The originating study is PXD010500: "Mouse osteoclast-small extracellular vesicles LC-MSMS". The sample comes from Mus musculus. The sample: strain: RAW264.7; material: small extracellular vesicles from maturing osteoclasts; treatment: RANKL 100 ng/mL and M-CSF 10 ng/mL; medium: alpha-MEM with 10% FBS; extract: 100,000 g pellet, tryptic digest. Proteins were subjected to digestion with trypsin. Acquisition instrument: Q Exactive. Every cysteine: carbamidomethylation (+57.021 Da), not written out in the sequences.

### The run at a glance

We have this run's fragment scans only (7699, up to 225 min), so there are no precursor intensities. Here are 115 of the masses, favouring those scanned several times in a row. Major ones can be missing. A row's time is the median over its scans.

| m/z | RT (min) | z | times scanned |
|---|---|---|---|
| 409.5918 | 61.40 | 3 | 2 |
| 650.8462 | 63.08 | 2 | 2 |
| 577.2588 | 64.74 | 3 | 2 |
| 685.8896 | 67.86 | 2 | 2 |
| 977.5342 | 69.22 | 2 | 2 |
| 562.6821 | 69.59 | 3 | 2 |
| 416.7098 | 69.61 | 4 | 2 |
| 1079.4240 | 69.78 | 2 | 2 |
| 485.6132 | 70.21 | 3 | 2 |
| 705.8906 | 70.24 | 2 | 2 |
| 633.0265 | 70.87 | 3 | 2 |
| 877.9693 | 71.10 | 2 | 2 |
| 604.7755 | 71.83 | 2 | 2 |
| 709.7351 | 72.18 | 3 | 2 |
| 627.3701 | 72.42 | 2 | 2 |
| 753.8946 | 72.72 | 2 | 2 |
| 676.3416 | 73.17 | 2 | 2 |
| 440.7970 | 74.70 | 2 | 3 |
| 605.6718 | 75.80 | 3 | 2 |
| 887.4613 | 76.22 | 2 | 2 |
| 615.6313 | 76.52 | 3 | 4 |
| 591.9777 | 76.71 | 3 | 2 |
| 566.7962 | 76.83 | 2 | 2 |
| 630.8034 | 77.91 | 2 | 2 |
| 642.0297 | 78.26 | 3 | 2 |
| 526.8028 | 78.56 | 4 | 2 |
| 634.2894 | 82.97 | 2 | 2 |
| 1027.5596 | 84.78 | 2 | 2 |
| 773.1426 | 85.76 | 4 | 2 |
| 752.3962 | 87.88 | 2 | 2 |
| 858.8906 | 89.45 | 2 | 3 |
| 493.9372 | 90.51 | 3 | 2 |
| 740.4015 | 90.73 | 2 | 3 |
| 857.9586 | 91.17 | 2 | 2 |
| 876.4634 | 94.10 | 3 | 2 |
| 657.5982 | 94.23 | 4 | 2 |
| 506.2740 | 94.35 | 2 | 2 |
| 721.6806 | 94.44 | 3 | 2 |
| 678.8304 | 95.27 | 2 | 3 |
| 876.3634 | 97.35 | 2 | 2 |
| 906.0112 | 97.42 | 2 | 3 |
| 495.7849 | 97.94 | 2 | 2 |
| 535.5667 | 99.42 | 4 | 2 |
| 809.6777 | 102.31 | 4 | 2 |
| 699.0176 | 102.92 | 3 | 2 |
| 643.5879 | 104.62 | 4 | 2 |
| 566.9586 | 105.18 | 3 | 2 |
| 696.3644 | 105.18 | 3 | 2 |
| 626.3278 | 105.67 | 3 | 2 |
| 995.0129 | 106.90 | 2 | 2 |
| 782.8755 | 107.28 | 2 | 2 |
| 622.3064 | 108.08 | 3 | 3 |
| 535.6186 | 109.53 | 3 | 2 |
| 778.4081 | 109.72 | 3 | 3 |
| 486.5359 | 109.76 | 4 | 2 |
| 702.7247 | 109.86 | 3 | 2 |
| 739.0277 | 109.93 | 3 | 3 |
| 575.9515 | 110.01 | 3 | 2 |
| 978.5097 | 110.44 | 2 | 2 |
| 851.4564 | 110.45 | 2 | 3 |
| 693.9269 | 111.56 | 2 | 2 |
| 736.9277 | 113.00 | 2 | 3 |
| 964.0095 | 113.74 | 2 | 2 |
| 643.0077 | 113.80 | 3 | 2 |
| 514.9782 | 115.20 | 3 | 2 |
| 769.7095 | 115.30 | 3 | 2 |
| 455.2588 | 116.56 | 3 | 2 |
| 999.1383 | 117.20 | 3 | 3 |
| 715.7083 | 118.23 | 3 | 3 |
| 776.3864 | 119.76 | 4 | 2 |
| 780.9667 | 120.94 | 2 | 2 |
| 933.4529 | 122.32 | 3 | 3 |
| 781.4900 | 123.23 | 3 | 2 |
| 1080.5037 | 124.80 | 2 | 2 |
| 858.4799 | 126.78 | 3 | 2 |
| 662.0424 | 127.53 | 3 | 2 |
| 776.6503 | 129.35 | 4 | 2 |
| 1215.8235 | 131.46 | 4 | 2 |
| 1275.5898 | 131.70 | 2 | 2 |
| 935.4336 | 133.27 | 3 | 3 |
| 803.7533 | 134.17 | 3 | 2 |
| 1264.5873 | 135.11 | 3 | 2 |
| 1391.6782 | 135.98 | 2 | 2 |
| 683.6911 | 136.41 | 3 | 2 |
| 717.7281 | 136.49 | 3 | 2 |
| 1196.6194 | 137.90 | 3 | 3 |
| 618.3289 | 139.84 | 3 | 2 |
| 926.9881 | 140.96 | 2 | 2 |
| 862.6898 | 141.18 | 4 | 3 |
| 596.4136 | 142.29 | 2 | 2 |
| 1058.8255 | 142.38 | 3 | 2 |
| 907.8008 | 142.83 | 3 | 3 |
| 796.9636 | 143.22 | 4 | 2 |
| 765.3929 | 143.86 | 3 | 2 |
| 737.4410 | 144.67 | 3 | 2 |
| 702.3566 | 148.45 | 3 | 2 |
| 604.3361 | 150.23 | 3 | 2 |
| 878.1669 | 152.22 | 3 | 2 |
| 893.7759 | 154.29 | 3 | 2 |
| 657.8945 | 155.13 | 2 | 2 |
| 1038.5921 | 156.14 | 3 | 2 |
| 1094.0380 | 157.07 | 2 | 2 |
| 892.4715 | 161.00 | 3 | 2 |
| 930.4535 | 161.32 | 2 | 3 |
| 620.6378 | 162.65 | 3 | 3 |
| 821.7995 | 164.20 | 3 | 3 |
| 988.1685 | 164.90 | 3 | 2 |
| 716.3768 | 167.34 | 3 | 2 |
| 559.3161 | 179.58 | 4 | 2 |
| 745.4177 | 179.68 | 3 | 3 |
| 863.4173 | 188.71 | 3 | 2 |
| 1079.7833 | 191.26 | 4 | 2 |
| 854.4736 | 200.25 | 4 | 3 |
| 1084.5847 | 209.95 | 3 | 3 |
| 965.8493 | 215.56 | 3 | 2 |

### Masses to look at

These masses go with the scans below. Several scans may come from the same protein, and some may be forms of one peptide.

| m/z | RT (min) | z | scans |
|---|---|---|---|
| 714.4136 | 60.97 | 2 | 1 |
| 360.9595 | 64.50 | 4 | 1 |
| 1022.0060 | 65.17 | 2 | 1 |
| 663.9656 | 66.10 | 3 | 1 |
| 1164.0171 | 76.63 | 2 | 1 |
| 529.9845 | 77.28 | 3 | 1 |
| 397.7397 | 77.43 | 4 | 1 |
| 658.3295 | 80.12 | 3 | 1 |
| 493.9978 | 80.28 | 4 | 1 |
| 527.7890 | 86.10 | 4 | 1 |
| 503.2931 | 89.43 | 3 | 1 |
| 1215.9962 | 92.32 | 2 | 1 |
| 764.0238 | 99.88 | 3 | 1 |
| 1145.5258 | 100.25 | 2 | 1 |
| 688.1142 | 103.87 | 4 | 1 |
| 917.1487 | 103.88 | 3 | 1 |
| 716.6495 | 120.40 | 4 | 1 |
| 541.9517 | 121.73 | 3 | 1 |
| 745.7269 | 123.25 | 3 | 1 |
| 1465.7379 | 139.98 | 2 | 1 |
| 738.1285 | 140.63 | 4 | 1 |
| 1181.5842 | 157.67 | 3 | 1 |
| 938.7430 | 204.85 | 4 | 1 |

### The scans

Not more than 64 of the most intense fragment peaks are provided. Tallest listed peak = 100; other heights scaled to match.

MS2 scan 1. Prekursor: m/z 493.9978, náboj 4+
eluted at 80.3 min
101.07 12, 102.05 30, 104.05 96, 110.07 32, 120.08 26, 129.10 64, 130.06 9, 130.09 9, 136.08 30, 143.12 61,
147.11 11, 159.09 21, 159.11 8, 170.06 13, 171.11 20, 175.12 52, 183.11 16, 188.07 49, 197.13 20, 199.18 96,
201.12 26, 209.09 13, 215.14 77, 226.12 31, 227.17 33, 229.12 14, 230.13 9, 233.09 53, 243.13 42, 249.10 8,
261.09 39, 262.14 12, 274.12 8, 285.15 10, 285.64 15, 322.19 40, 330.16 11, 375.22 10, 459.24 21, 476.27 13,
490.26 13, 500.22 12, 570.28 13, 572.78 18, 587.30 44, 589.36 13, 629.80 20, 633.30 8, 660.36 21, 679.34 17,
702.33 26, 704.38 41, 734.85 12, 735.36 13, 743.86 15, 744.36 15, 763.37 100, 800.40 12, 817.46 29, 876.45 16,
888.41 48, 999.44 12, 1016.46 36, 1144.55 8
Marked peaks:
ion	m/z
y1 +R	175.12
y2 +F	322.19
y3 +H	459.24
y3 2+	230.13
y4 +Q	587.30
y5 +D	702.33
y6 +W	888.41
y7 +Q	1016.46
y8 +K	1144.55
y8 2+	572.78
y9 2+ +N	629.80
y10 2+ +V	679.34
y11 2+ +E	743.86
y12 2+ +L	800.40
b2 +ME	261.09
y4-NH3	570.28
y4-NH3 2+	285.64
y7-NH3	999.44
y7-NH3 2+	500.22
y11-H2O 2+	734.85
a2	233.09
internal LL-CO	199.18
internal EV-CO	201.12
internal EL-CO	215.14
internal LL	227.17
internal EV	229.12
internal EL	243.13
Q immonium	101.07
E immonium	102.05
M immonium	104.05
H immonium	110.07
F immonium	120.08
W immonium	159.09
y11-H2O 2+ M+1	735.36
y11 2+ M+1	744.36
Putative peptide: MELLEVNKQWDQHFR (99%)
Protein: TNFAIP3-interacting protein 1 (Tnip1, Q9WUU8)
Another precursor seems to contribute: GLIDLTLDK, 2+, precursor 494.29. Ions: y1 147.11, b2 171.11, y2 262.14, y3 375.22, y4 476.27, y5 589.36, y6 704.38, y7 817.46

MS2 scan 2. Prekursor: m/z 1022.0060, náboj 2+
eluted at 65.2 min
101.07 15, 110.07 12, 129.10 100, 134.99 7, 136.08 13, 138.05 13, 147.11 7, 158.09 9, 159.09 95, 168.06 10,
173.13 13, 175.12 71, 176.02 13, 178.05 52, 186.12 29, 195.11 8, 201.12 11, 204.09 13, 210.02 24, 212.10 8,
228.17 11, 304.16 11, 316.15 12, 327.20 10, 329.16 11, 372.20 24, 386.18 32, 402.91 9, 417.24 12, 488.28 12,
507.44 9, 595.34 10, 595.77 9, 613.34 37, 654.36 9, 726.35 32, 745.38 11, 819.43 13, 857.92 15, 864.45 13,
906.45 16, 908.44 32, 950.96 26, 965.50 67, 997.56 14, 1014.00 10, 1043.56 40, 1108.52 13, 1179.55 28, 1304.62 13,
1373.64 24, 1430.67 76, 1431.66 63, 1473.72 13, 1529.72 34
Marked peaks:
ion	m/z
y1 +R	175.12
y2 +E	304.16
y3 +L	417.24
y4 +A	488.28
y7 +GAE	745.38
y8 +Y	908.44
y10 +AE	1108.52
y11 +A	1179.55
y13 +GH	1373.64
y14 +G	1430.67
y15 +V	1529.72
y17 2+ +GK	857.92
y18 2+ +W	950.96
b3 +AAW	329.16
b4 +G	386.18
b6 +KV	613.34
b9 +GGH	864.45
y1-NH3	158.09
b6-H2O	595.34
internal GK	186.12
internal KV	228.17
internal WGK	372.20
H immonium	110.07
Y immonium	136.08
W immonium	159.09
Putative peptide: AAWGKVGGHAAEYGAEALER (99%)
Protein: Hemoglobin subunit alpha (HBA, P01966, Bos taurus) (or a close relative), a common contaminant

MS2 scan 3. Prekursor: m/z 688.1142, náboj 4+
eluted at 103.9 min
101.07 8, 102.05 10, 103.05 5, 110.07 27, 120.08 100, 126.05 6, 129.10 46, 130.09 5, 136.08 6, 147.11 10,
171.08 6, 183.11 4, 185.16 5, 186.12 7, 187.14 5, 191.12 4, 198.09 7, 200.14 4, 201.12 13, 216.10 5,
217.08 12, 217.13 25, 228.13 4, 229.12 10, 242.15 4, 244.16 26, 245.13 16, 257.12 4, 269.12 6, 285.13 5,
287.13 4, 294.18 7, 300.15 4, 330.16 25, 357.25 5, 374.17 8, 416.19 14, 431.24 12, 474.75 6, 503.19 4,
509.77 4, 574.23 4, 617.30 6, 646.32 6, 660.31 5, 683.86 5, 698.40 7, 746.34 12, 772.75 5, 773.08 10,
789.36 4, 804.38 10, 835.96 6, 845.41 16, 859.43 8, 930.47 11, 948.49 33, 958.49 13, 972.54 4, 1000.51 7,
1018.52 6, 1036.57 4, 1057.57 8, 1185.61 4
Marked peaks:
ion	m/z
y1 +K	147.11
y2 +F	294.18
y3 +H	431.24
y5 +AD	617.30
y6 +E	746.34
y7 +V	845.41
y8 +L	958.49
y9 +V	1057.57
y10 +Q	1185.61
y14 2+	835.96
y18 2+	1036.57
y20 3+ +PF	772.75
b2 +QS	216.10
b3 +A	287.13
y1-H2O	129.10
y1-NH3	130.09
y5-H2O 2+	300.15
b2-H2O	198.09
b3-H2O	269.12
b4-H2O	416.19
b6-H2O	660.31
b7-H2O	789.36
a1	101.07
p-NH3 4+	683.86
internal GK	186.12
internal QV-CO	200.14
internal VE-CO	201.12
internal ES	217.08
internal FP-CO	217.13
internal QV	228.13
internal VE	229.12
internal IQ	242.15
internal FP	245.13
internal HF	285.13
internal PFE	374.17
internal PFESGK	646.32
E immonium	102.05
H immonium	110.07
F immonium	120.08
y20 3+ M+1	773.08
Putative peptide: QSAFPFESGKPFKIQVLVEADHFK (99%)
Protein: Galectin-3 (Lgals3, P16110)

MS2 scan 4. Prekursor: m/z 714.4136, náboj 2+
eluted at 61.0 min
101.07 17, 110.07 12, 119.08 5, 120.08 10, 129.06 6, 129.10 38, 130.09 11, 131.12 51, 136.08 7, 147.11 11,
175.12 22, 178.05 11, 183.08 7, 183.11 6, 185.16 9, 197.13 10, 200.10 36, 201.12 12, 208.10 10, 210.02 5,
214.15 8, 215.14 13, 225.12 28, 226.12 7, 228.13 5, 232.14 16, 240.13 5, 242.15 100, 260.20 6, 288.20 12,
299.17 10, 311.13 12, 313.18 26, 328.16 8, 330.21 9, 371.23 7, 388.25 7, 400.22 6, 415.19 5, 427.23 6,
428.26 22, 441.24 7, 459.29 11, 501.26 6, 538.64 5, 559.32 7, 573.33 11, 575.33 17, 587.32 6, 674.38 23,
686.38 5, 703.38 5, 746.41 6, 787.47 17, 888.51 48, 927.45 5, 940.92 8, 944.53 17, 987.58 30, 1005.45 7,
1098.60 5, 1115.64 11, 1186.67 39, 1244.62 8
Marked peaks:
ion	m/z
y1 +K	147.11
y2 +L	260.20
y3 +Q	388.25
y4 +A	459.29
y5 +N	573.33
y6 +T	674.38
y7 +L	787.47
y8 +T	888.51
y9 +V	987.58
y10 +Q	1115.64
y11 +A	1186.67
b2 +LQ	242.15
b3 +A	313.18
b4 +Q	441.24
y1-H2O	129.10
y1-NH3	130.09
y3-NH3	371.23
y10-NH3	1098.60
b2-NH3	225.12
a2	214.15
internal VT-H2O	183.11
internal TL-H2O	197.13
internal QA	200.10
internal VT	201.12
internal TL	215.14
internal QV	228.13
internal AQV	299.17
internal QAQ	328.16
internal TNAQ	415.19
internal QAQV	427.23
Q immonium	101.07
Putative peptide: LQAQVTLTNAQLK (99%)
Protein: TNFAIP3-interacting protein 1 (Tnip1, Q9WUU8)

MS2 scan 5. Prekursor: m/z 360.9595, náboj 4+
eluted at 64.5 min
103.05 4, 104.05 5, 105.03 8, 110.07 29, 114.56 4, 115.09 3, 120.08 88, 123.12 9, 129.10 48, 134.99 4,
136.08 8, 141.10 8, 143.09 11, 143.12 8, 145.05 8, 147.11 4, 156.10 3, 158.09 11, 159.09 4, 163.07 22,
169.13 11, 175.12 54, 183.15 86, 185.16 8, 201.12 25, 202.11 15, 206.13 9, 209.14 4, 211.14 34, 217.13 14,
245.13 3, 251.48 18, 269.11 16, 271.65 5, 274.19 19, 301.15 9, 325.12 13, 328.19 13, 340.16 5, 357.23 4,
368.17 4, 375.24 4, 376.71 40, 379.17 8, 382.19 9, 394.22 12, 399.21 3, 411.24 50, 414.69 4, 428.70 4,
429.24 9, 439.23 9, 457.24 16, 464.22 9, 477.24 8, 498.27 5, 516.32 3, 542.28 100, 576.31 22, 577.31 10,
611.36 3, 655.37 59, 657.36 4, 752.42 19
Marked peaks:
ion	m/z
y1 +R	175.12
y2 +V	274.19
y3 +H	411.24
y3 2+	206.13
y4 +M	542.28
y4 2+	271.65
y5 +L	655.37
y5 2+	328.19
y6 +P	752.42
y6 2+	376.71
y6 3+	251.48
b3 +FKV	375.24
b6 +SGG	576.31
y1-NH3	158.09
y3-NH3	394.22
b3-H2O	357.23
internal LP-CO	183.15
internal LP	211.14
internal LM-CO	217.13
internal LM	245.13
internal MH	269.11
internal VSGG	301.15
internal MHV	368.17
internal LMH	382.19
M immonium	104.05
H immonium	110.07
F immonium	120.08
Putative peptide: FKVSGGLPLMHVR (99%)
Protein: Intermembrane lipid transfer protein VPS13C (Vps13c, Q8BX70)

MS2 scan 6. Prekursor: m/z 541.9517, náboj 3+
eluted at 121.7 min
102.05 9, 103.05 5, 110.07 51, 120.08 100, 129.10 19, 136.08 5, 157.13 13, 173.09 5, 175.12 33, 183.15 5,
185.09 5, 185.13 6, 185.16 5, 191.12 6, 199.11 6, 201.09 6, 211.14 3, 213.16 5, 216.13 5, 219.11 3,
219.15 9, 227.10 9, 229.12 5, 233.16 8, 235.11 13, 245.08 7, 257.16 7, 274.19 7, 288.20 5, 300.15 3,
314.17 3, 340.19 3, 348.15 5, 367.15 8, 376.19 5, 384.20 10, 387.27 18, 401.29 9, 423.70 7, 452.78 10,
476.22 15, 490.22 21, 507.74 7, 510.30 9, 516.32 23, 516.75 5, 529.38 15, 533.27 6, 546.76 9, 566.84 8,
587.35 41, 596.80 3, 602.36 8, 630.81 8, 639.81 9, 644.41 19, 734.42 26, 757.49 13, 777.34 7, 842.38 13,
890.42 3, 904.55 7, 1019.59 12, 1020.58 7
Marked peaks:
ion	m/z
y1 +R	175.12
y2 +V	274.19
y3 +I	387.27
y4 +E	516.32
y5 +A	587.35
y6 +F	734.42
b2 +SK	216.13
b5 +SMV	533.27
b7 +DE	777.34
b8 +L	890.42
y2-NH3	257.16
b2-NH3	199.11
internal AEI	314.17
internal FAE	348.15
E immonium	102.05
F immonium	120.08
Putative peptide: SKSMVDELFAEIVR (99%)
Protein: Ras-related protein Rap-2c (Rap2c, Q8BU31)

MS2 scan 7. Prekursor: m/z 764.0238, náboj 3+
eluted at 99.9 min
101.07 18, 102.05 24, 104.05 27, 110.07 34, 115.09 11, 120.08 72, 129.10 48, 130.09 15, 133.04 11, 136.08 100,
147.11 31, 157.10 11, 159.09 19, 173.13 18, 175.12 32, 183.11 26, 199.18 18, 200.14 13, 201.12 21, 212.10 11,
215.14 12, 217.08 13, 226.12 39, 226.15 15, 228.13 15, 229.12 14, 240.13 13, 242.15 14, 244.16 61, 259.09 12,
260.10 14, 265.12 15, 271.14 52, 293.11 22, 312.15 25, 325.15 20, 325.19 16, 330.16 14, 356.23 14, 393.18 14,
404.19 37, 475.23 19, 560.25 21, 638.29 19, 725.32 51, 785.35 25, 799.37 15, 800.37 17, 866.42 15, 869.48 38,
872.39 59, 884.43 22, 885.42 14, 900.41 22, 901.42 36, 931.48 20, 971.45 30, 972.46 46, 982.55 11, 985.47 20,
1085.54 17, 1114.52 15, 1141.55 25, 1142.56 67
Marked peaks:
ion	m/z
y1 +K	147.11
y2 +P	244.16
y3 +C	404.19
y4 +A	475.23
y5 +Y	638.29
y6 +S	725.32
y7 +F	872.39
y8 +L	985.47
y9 +E	1114.52
b2 +MQ	260.10
b5 +KGD	560.25
b7 +PQ	785.35
b7 2+	393.18
b8 +V	884.43
y1-H2O	129.10
y1-NH3	130.09
y2-H2O	226.15
internal PQV	325.19
Q immonium	101.07
E immonium	102.05
M immonium	104.05
F immonium	120.08
C(cam) immonium	133.04
Y immonium	136.08
Putative peptide: MQKGDPQVYEELFSYACPK (99%)
Protein: Eukaryotic translation initiation factor 3 subunit L (Eif3l, Q8QZY1)

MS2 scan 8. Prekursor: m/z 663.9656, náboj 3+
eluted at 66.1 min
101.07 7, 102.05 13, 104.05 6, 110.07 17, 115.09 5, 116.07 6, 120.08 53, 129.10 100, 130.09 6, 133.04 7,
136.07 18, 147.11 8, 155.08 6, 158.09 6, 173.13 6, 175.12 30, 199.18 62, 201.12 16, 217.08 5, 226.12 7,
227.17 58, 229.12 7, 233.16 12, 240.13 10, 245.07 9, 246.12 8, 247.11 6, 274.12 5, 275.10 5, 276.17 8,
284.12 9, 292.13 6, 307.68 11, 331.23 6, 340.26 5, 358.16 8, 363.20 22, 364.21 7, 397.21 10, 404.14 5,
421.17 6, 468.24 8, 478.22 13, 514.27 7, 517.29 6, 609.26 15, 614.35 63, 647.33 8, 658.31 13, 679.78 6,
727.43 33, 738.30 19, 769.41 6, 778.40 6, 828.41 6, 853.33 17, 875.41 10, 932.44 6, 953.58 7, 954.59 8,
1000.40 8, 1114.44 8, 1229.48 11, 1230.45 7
Marked peaks:
ion	m/z
y1 +R	175.12
y3 +TS	363.20
y4 +D	478.22
y5 +M	609.26
y6 +E	738.30
y7 +D	853.33
y8 +F	1000.40
y9 +N	1114.44
y1-NH3	158.09
b2-H2O	240.13
b4-H2O	468.24
internal EDI	358.16
E immonium	102.05
M immonium	104.05
F immonium	120.08
Putative peptide: KEDIFKDNFDEMDTSR (99%)
Protein: Tubulin gamma-1 chain (Tubg1, P83887)

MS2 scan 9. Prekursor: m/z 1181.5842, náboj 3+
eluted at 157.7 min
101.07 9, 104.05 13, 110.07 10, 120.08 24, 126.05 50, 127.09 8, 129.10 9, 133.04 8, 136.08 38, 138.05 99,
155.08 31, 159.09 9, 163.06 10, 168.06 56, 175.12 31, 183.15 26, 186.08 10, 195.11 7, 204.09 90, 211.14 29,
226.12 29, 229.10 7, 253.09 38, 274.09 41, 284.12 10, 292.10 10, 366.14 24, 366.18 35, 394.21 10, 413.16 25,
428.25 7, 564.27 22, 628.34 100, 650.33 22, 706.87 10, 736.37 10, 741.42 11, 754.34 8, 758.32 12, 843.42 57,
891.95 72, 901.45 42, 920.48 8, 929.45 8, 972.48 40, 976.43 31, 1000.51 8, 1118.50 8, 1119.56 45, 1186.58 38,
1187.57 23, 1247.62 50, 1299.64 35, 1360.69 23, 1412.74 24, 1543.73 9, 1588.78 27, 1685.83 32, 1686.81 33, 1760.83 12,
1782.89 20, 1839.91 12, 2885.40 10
Marked peaks:
ion	m/z
y1 +R	175.12
y5	628.34
y6 +L	741.42
y7 +C	901.45
y8 +A	972.48
y9 +F	1119.56
y10 +Q	1247.62
y11 +I	1360.69
y13 +PM	1588.78
y14 +P	1685.83
y14 2+	843.42
y15 +P	1782.89
y15 2+	891.95
y16 +G	1839.91
y16 2+	920.48
b2 +DH	253.09
b3 +L	366.18
b5 +PT	564.27
b9	976.43
b11 +PL	1186.58
b12 +I	1299.64
b12 2+	650.33
b13 +L	1412.74
b13 2+	706.87
b16 +MCG	1760.83
b17 2+ +P	929.45
internal PG-CO	127.09
internal PG	155.08
internal LP-CO	183.15
internal PP	195.11
internal LP	211.14
internal PM	229.10
internal PGE	284.12
internal PGEE	413.16
Q immonium	101.07
M immonium	104.05
H immonium	110.07
F immonium	120.08
C(cam) immonium	133.04
Putative peptide: DHLPTPGEEPLILMCGPPPMIQFACLPNLER (99%)
Protein: NADH-cytochrome b5 reductase 3 (Cyb5r3, Q9DCN2)

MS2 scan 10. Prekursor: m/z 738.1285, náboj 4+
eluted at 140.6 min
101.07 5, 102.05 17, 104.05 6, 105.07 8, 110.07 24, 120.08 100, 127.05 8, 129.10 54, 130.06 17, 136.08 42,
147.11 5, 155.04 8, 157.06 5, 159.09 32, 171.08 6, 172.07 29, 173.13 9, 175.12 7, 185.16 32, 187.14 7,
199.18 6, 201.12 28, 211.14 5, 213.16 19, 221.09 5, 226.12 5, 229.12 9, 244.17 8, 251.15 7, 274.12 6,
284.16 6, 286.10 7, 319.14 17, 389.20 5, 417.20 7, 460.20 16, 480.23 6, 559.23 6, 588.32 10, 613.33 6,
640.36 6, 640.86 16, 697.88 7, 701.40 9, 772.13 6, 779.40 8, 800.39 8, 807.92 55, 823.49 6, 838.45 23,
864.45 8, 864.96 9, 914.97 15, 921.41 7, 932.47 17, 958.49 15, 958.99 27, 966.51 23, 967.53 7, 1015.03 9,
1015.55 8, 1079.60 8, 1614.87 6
Marked peaks:
ion	m/z
y1 +K	147.11
y5	588.32
y6 +L	701.40
y7 +H	838.45
y8 +Q	966.51
y9 +I	1079.60
y11 2+ +SI	640.36
y12 2+ +D	697.88
y13 2+ +Y	779.40
y14 +G	1614.87
y14 2+	807.92
y15 2+ +I	864.45
y16 2+ +T	914.97
y17 2+ +S	958.49
y18 2+ +L	1015.03
b2 +GN	172.07
b3 +F	319.14
b8	921.41
y1-H2O	129.10
b2-NH3	155.04
internal LS-CO	173.13
internal LS	201.12
internal GY	221.09
internal DI	229.12
internal HL	251.15
internal WS	274.12
internal STDI	417.20
Q immonium	101.07
H immonium	110.07
F immonium	120.08
Y immonium	136.08
W immonium	159.09
y17 2+ M+1	958.99
Putative peptide: GNFWSTDILSTIGYDSIIQHLNNGRK (99%)
Protein: Proline-serine-threonine phosphatase-interacting protein 2 (Pstpip2, Q99M15)

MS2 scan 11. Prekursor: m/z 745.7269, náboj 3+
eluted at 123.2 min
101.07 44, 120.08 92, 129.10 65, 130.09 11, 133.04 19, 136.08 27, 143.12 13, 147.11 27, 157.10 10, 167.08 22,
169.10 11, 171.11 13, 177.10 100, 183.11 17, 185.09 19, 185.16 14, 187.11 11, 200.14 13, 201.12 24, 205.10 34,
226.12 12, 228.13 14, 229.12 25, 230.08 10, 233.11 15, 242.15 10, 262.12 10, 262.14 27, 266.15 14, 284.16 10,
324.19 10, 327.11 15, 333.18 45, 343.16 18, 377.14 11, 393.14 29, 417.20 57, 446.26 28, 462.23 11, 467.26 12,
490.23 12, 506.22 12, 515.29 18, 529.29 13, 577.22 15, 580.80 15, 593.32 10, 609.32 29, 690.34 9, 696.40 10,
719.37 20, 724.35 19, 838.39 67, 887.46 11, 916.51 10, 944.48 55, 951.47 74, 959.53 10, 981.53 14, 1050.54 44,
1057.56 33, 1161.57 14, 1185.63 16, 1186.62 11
Marked peaks:
ion	m/z
y1 +K	147.11
y2 +D	262.14
y3 +A	333.18
y4 +L	446.26
y5 +Y	609.32
y6 +D	724.35
y7 +N	838.39
y8 +L	951.47
y9 +V	1050.54
b2 +GF	205.10
b3 +G	262.12
b4 +D	377.14
b5 +L	490.23
b7 +KT	719.37
b9 +PA	887.46
b10 +G	944.48
b11 +L	1057.56
b11 2+	529.29
b12 +Q	1185.63
b12 2+	593.32
y1-H2O	129.10
y1-NH3	130.09
y10-NH3	1161.57
y10-H2O 2+	580.80
a2	177.10
a5	462.23
internal GL-CO	143.12
internal PA	169.10
internal GL	171.11
internal QV-CO	200.14
internal DL-CO	201.12
internal PAG	226.12
internal QV	228.13
internal DL	229.12
internal ND	230.08
internal LQ	242.15
internal LND	343.16
internal NDY	393.14
internal PAGLQ	467.26
internal LNDY	506.22
Q immonium	101.07
F immonium	120.08
Y immonium	136.08
Putative peptide: GFGDLKTPAGLQVLNDYLADK (99%)
Protein: Elongation factor 1-beta (Eef1b, O70251)

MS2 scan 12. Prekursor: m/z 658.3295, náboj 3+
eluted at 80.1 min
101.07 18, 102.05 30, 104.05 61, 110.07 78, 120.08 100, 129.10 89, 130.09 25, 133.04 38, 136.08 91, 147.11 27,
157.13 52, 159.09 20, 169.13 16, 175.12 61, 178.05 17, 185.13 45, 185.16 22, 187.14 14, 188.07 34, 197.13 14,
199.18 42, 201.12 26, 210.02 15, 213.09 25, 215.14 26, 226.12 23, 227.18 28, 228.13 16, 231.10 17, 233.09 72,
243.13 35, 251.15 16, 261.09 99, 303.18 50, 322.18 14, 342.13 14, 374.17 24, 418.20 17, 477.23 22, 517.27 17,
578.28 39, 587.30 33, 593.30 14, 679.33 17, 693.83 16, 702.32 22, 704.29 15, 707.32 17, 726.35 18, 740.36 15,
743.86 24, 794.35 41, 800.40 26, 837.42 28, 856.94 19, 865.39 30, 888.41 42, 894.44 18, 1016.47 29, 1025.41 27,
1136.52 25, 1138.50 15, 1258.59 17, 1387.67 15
Same neutral mass as scan 1, at another charge and at about the same time. The peaks in common include that scan's y1, y2, y4, y6, y7, y10 2+, y11 2+ and y12 2+.
Marked peaks:
ion	m/z
y1 +R	175.12
y2 +F	322.18
y4 +QH	587.30
y6 +WD	888.41
y7 +Q	1016.47
y9 +NK	1258.59
y10 2+ +V	679.33
y11 2+ +E	743.86
y12 2+ +L	800.40
y13 2+ +L	856.94
b2 +ME	261.09
b3 +L	374.17
b11 2+	693.83
a2	233.09
Q immonium	101.07
E immonium	102.05
M immonium	104.05
H immonium	110.07
F immonium	120.08
W immonium	159.09
Putative peptide: MELLEVNKQWDQHFR (99%)
Protein: TNFAIP3-interacting protein 1 (Tnip1, Q9WUU8)

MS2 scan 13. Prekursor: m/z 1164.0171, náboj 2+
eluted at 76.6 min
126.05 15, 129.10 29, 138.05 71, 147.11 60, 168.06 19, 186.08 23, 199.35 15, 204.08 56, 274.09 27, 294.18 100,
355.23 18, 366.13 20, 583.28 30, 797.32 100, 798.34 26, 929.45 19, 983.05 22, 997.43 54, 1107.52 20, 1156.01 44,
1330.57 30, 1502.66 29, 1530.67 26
Marked peaks:
ion	m/z
y1 +K	147.11
y2 +F	294.18
y7	797.32
y9 +TV	997.43
b5	583.28
b11	1330.57
b13 +TV	1530.67
y1-H2O	129.10
Putative peptide: DRVPDSCCINITVGCGNDFK (90%)
Protein: CD63 antigen (Cd63, P41731)

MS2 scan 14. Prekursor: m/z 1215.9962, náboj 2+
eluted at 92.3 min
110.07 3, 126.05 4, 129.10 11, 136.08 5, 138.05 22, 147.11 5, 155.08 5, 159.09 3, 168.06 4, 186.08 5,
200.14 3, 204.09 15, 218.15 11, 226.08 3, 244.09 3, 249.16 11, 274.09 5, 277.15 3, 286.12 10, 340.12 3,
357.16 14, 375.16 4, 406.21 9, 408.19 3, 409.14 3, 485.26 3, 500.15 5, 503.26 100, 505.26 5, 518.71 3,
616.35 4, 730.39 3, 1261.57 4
Marked peaks:
ion	m/z
y1 +K	147.11
y2 +A	218.15
y4 +GM	406.21
y5 +P	503.26
y6 +I	616.35
y7 +N	730.39
y11	1261.57
b2 +EN	244.09
y1-H2O	129.10
y2-H2O	200.14
b2-H2O	226.08
b3-H2O	340.12
b4-H2O	500.15
internal PG	155.08
internal PGM	286.12
internal PGMA	357.16
Y immonium	136.08
W immonium	159.09
Putative peptide: ENNCCGASNYTDWENIPGMAK (90%)
Protein: CD63 antigen (Cd63, P41731)

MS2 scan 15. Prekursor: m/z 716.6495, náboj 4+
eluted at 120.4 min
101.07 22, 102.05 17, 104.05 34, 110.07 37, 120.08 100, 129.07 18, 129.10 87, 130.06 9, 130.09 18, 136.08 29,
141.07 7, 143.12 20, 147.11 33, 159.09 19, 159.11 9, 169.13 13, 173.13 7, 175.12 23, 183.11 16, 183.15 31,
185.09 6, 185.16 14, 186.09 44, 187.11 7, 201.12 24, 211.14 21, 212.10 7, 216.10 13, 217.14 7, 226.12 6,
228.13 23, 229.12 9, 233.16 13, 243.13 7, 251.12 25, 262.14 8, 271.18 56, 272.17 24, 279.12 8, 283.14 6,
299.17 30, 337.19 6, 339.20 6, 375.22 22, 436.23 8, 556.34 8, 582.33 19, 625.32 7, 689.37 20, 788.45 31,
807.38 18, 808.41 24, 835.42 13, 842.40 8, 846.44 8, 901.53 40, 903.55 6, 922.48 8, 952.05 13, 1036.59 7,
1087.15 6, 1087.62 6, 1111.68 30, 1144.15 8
Marked peaks:
ion	m/z
y1 +K	147.11
y2 +D	262.14
y3 +I	375.22
y6 +NSI	689.37
y7 +V	788.45
y8 +I	901.53
y10 +PL	1111.68
y10 2+	556.34
y20 2+	1087.15
y21 2+ +N	1144.15
b2 +AG	129.07
b3 +G	186.09
b4 +L	299.17
y1-H2O	129.10
y1-NH3	130.09
a2	101.07
a4	271.18
internal SI-CO	173.13
internal SI-H2O	183.11
internal PL-CO	183.15
internal SI	201.12
internal PL	211.14
internal NP	212.10
internal NT	216.10
internal GGL	228.13
internal ID	229.12
internal MF-CO	251.12
internal MF	279.12
internal IGQH	436.23
M immonium	104.05
H immonium	110.07
F immonium	120.08
Putative peptide: AGGLMFNTGIGQHILKNPLIVNSIIDK (90%)
Protein: Dimethyladenosine transferase (Dimt1, Q9D0D4)

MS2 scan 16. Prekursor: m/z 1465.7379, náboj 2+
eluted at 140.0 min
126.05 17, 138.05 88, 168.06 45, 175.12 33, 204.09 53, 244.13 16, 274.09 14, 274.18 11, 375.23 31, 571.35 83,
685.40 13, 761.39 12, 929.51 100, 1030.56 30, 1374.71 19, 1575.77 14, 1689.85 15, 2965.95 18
Marked peaks:
ion	m/z
y1 +R	175.12
y2 +V	274.18
y3 +T	375.23
y5 +PV	571.35
y6 +N	685.40
y8 +PF	929.51
y9 +T	1030.56
y12 +GTW	1374.71
y14 +SN	1575.77
b3 +SGV	244.13
Putative peptide: SGVISDNELQQALSNGTWTPFNPVTVR (90%)
Protein: Programmed cell death protein 6 (Pdcd6, P12815)

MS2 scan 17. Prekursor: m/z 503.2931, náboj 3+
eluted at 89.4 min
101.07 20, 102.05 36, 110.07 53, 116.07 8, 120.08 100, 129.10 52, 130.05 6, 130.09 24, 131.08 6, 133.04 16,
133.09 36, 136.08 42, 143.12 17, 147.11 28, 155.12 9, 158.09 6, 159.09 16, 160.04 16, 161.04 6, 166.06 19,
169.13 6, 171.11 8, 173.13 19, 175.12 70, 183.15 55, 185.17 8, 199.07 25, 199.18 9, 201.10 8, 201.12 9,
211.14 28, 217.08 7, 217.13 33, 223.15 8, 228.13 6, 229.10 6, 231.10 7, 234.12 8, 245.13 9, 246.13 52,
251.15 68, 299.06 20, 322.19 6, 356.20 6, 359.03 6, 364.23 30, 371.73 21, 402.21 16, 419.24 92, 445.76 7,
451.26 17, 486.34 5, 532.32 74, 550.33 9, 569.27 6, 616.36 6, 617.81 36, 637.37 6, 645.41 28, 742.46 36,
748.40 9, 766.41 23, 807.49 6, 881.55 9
Marked peaks:
ion	m/z
y1 +R	175.12
y2 +F	322.19
y3 +P	419.24
y4 +I	532.32
y5 +I	645.41
y6 +P	742.46
y6 2+	371.73
b2 +IH	251.15
b3 +I	364.23
b4 +S	451.26
b5 +V	550.33
b6 +S	637.37
b7 +E	766.41
y1-NH3	158.09
y3-NH3	402.21
b4-H2O 2+	217.13
b7-H2O	748.40
a2	223.15
internal IS-CO	173.13
internal PI-CO	183.15
internal SE-H2O	199.07
internal IS	201.12
internal PI	211.14
internal SE	217.08
internal PF	245.13
E immonium	102.05
H immonium	110.07
F immonium	120.08
Putative peptide: IHISVSEPIIPFR (99%)
Protein: Elongation factor-like GTPase 1 (Efl1, Q8C0D5)

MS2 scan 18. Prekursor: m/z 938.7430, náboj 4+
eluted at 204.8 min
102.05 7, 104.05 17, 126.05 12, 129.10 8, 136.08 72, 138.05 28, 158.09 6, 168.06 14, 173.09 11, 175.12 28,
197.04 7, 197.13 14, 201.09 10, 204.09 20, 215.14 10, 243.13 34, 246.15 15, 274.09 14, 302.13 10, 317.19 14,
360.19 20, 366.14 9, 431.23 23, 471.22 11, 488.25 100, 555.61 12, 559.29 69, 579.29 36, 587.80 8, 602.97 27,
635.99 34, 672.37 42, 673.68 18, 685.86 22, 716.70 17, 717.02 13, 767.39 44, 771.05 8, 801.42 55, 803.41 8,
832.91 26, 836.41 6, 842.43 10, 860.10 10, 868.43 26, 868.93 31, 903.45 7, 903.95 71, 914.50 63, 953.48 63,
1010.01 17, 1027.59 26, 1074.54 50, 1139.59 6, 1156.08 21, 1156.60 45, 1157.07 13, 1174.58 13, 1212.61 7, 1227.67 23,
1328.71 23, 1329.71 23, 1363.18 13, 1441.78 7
Marked peaks:
ion	m/z
y1 +R	175.12
y2 +A	246.15
y3 +A	317.19
y4 +N	431.23
y5 +G	488.25
y6 +A	559.29
y7 +L	672.37
y8 +E	801.42
y9 +L	914.50
y10 +I	1027.59
y12 +AE	1227.67
y13 +T	1328.71
y14 +L	1441.78
b12	1174.58
b12 2+	587.80
b14 2+ +PV	685.86
b15 2+ +Y	767.39
b16 2+ +M	832.91
b16 3+	555.61
b17 2+ +A	868.43
b17 3+	579.29
b18 2+ +A	903.95
b18 3+	602.97
b19 2+ +V	953.48
b19 3+	635.99
b20 3+ +L	673.68
b21 2+ +E	1074.54
b21 3+	716.70
b22 2+ +Y	1156.08
b22 3+	771.05
b23 2+ +L	1212.61
b24 3+ +T	842.43
b26 2+ +AE	1363.18
y1-NH3	158.09
y5-NH3	471.22
y11-NH3	1139.59
internal TA	173.09
internal PV	197.13
internal AE	201.09
internal LT	215.14
internal LE	243.13
internal TAE	302.13
internal PVY	360.19
E immonium	102.05
M immonium	104.05
Y immonium	136.08
b17 2+ M+1	868.93
y13 M+1	1329.71
Putative peptide: KGNYAERVGAGAPVYMAAVLEYLTAEILELAGNAAR (99%)
Protein: Histone H2A type 2-A (Hist2h2aa1, Q6GSS7) (or a close relative)

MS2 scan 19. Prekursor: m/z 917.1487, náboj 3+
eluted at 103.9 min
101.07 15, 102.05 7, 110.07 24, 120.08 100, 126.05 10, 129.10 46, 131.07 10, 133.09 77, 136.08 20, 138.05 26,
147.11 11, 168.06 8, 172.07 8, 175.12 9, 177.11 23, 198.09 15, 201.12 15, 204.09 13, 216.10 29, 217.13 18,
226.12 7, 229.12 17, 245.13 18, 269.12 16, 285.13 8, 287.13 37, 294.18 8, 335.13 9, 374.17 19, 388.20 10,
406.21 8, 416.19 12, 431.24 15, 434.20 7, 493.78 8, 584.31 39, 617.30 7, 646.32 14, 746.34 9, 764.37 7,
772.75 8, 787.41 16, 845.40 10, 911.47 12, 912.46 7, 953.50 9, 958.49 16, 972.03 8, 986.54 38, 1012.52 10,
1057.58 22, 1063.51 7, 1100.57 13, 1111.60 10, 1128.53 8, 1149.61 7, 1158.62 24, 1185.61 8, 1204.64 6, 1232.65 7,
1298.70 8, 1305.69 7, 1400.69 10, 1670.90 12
The same neutral mass as scan 3, in a different charge state and at about the same time. Recurring here: scan 3's y2, y3, y5, y6, y7, y8, y9 and y10.
Marked peaks:
ion	m/z
y1 +K	147.11
y2 +F	294.18
y3 +H	431.24
y5 +AD	617.30
y6 +E	746.34
y7 +V	845.40
y8 +L	958.49
y9 +V	1057.58
y10 +Q	1185.61
y11 +I	1298.70
y14 +PFK	1670.90
y17 2+ +SGK	972.03
y20 2+ +PFE	1158.62
b2 +QS	216.10
b3 +A	287.13
b4 +F	434.20
y1-H2O	129.10
y10-H2O 2+	584.31
y20-H2O 2+	1149.61
b2-H2O	198.09
b3-H2O	269.12
b4-H2O	416.19
a1	101.07
a4	406.21
p-NH3 3+	911.47
internal VE-CO	201.12
internal FP-CO	217.13
internal VE	229.12
internal FP	245.13
internal HF	285.13
internal PFE	374.17
internal PFESGK	646.32
E immonium	102.05
H immonium	110.07
F immonium	120.08
Putative peptide: QSAFPFESGKPFKIQVLVEADHFK (99%)
Protein: Galectin-3 (Lgals3, P16110)

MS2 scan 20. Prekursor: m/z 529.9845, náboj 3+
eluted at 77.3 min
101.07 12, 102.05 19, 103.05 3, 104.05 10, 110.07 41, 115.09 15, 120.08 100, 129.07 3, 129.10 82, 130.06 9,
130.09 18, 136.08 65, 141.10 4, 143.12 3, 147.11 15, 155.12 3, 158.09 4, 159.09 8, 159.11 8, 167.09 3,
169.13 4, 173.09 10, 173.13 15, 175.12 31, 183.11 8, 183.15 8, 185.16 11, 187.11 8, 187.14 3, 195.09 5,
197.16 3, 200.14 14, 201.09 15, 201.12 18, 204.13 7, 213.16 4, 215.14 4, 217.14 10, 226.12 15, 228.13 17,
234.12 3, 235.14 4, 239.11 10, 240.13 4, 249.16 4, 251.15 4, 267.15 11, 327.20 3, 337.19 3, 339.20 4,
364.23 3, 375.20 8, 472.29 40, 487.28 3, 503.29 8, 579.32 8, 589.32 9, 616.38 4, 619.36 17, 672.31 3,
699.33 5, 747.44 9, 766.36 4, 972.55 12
Marked peaks:
ion	m/z
y1 +R	175.12
y4 +PSL	472.29
y5 +F	619.36
y6 +K	747.44
y8 +PQ	972.55
y12 3+	487.28
b4	503.29
b5 +L	616.38
y1-NH3	158.09
y4-NH3 2+	228.13
b3-NH3	339.20
internal LNF	375.20
Q immonium	101.07
F immonium	120.08
Putative peptide: KLNFLPQKFPSLR (99%)
Protein: Ribosome biogenesis protein BOP1 (Bop1, P97452)

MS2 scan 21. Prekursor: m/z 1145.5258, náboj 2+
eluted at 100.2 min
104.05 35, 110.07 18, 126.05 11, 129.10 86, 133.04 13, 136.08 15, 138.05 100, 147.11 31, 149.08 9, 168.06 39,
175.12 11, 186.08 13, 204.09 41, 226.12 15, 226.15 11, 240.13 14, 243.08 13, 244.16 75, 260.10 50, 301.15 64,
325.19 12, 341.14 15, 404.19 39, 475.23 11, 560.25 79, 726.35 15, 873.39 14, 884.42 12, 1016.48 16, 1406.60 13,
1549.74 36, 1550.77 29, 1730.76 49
The same neutral mass as scan 7, at another charge and at about the same time. Shared peaks include that scan's b2, b5, b8, y1, y2, y3 and y4.
Marked peaks:
ion	m/z
y1 +K	147.11
y2 +P	244.16
y3 +C	404.19
y4 +A	475.23
b2 +MQ	260.10
b5 +KGD	560.25
b8 +PQV	884.42
y1-H2O	129.10
y2-H2O	226.15
b2-NH3	243.08
internal KGD	301.15
internal PQV	325.19
internal DPQ	341.14
M immonium	104.05
C(cam) immonium	133.04
Y immonium	136.08
Putative peptide: MQKGDPQVYEELFSYACPK (90%)
Protein: Eukaryotic translation initiation factor 3 subunit L (Eif3l, Q8QZY1)

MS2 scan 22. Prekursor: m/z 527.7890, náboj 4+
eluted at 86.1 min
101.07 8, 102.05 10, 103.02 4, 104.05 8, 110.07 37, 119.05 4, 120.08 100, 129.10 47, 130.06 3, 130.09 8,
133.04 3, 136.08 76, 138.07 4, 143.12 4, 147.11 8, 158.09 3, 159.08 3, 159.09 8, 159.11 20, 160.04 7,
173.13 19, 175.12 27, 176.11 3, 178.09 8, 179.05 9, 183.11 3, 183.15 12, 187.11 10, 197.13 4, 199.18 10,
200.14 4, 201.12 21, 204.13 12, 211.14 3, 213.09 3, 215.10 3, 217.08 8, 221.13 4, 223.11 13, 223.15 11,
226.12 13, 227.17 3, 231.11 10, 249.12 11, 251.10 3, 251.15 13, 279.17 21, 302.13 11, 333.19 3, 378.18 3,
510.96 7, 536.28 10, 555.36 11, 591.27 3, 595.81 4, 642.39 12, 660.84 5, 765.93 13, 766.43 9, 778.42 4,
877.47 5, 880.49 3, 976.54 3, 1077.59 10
Marked peaks:
ion	m/z
y1 +R	175.12
y4 +DVF	536.28
y6 +NK	778.42
y7 +V	877.47
y8 +V	976.54
y9 +T	1077.59
y13 2+	765.93
y13 3+	510.96
b2 +YS	251.10
y1-NH3	158.09
a2	223.11
internal SVD	302.13
F immonium	120.08
Y immonium	136.08
Putative peptide: YSVDIPLDKTVVNKDVFR (90%)
Protein: Large ribosomal subunit protein eL27 (Rpl27, P61358)

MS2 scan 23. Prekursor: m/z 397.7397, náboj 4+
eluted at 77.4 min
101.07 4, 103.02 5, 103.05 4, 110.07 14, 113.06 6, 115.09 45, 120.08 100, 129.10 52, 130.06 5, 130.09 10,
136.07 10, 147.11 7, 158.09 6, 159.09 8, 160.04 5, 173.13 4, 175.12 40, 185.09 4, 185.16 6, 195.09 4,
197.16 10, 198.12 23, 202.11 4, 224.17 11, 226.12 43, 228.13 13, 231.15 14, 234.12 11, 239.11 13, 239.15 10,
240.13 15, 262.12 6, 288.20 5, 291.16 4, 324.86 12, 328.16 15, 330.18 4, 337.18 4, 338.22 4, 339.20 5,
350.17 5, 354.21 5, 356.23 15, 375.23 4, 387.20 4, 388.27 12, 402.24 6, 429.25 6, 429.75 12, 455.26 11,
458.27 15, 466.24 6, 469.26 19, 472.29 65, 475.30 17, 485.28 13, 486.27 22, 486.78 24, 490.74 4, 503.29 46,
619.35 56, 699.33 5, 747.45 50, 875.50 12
The same neutral mass as scan 20, in a different charge state and at about the same time. The peaks in common include that scan's b4, y1, y4, y5 and y6.
Marked peaks:
ion	m/z
y1 +R	175.12
y2 +L	288.20
y3 +S	375.23
y4 +P	472.29
y5 +F	619.35
y6 +K	747.45
y7 +Q	875.50
y8 2+ +P	486.78
y8 3+	324.86
b3 +KLN	356.23
b4 +F	503.29
y1-NH3	158.09
y4-NH3	455.26
y4-NH3 2+	228.13
y7-H2O 2+	429.25
b2-H2O	224.17
b3-H2O	338.22
b3-NH3	339.20
b4-H2O	485.28
b4-NH3	486.27
a4	475.30
internal PS	185.09
internal PQ-CO	198.12
internal PQ	226.12
internal NF-CO	234.12
internal NF	262.12
internal PQK	354.21
Q immonium	101.07
F immonium	120.08
Putative peptide: KLNFLPQKFPSLR (99%)
Protein: Ribosome biogenesis protein BOP1 (Bop1, P97452)

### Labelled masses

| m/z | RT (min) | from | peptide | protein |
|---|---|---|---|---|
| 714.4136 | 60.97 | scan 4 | LQAQVTLTNAQLK | Tnip1 |
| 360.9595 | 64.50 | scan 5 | FKVSGGLPLMHVR | Vps13c |
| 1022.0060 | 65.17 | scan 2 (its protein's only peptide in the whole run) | AAWGKVGGHAAEYGAEALER | HBA of Bos taurus (or a close relative), a contaminant (rests on one peptide) |
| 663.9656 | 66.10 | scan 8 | KEDIFKDNFDEMDTSR | Tubg1 |
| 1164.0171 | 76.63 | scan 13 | DRVPDSCCINITVGCGNDFK | Cd63 |
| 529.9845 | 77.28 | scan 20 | KLNFLPQKFPSLR | Bop1 |
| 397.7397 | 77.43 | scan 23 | KLNFLPQKFPSLR | Bop1 |
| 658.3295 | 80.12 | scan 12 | MELLEVNKQWDQHFR | Tnip1 |
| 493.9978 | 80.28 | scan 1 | MELLEVNKQWDQHFR | Tnip1 |
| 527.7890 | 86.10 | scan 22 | YSVDIPLDKTVVNKDVFR | Rpl27 |
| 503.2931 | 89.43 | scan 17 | IHISVSEPIIPFR | Efl1 |
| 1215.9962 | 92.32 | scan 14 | ENNCCGASNYTDWENIPGMAK | Cd63 |
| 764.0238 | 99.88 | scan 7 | MQKGDPQVYEELFSYACPK | Eif3l |
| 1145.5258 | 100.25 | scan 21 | MQKGDPQVYEELFSYACPK | Eif3l |
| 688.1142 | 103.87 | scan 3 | QSAFPFESGKPFKIQVLVEADHFK | Lgals3 |
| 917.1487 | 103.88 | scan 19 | QSAFPFESGKPFKIQVLVEADHFK | Lgals3 |
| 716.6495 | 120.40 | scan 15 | AGGLMFNTGIGQHILKNPLIVNSIIDK | Dimt1 |
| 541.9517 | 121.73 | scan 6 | SKSMVDELFAEIVR | Rap2c |
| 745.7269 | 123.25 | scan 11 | GFGDLKTPAGLQVLNDYLADK | Eef1b |
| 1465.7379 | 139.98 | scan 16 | SGVISDNELQQALSNGTWTPFNPVTVR | Pdcd6 |
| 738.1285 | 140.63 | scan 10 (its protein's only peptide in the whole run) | GNFWSTDILSTIGYDSIIQHLNNGRK | Pstpip2 (rests on one peptide) |
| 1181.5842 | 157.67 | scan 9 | DHLPTPGEEPLILMCGPPPMIQFACLPNLER | Cyb5r3 |
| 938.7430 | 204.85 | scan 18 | KGNYAERVGAGAPVYMAAVLEYLTAEILELAGNAAR | Hist2h2aa1 (or a close relative) |

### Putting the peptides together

- Scans 1, 4 and 12: 2 peptides of TNFAIP3-interacting protein 1 (Tnip1, Q9WUU8). These scans cover residues 324-338 and 510-522 of its 647 residues.
- Scans 13 and 14: 2 peptides of CD63 antigen (Cd63, P41731). These scans cover residues 142-182 of its 238 residues.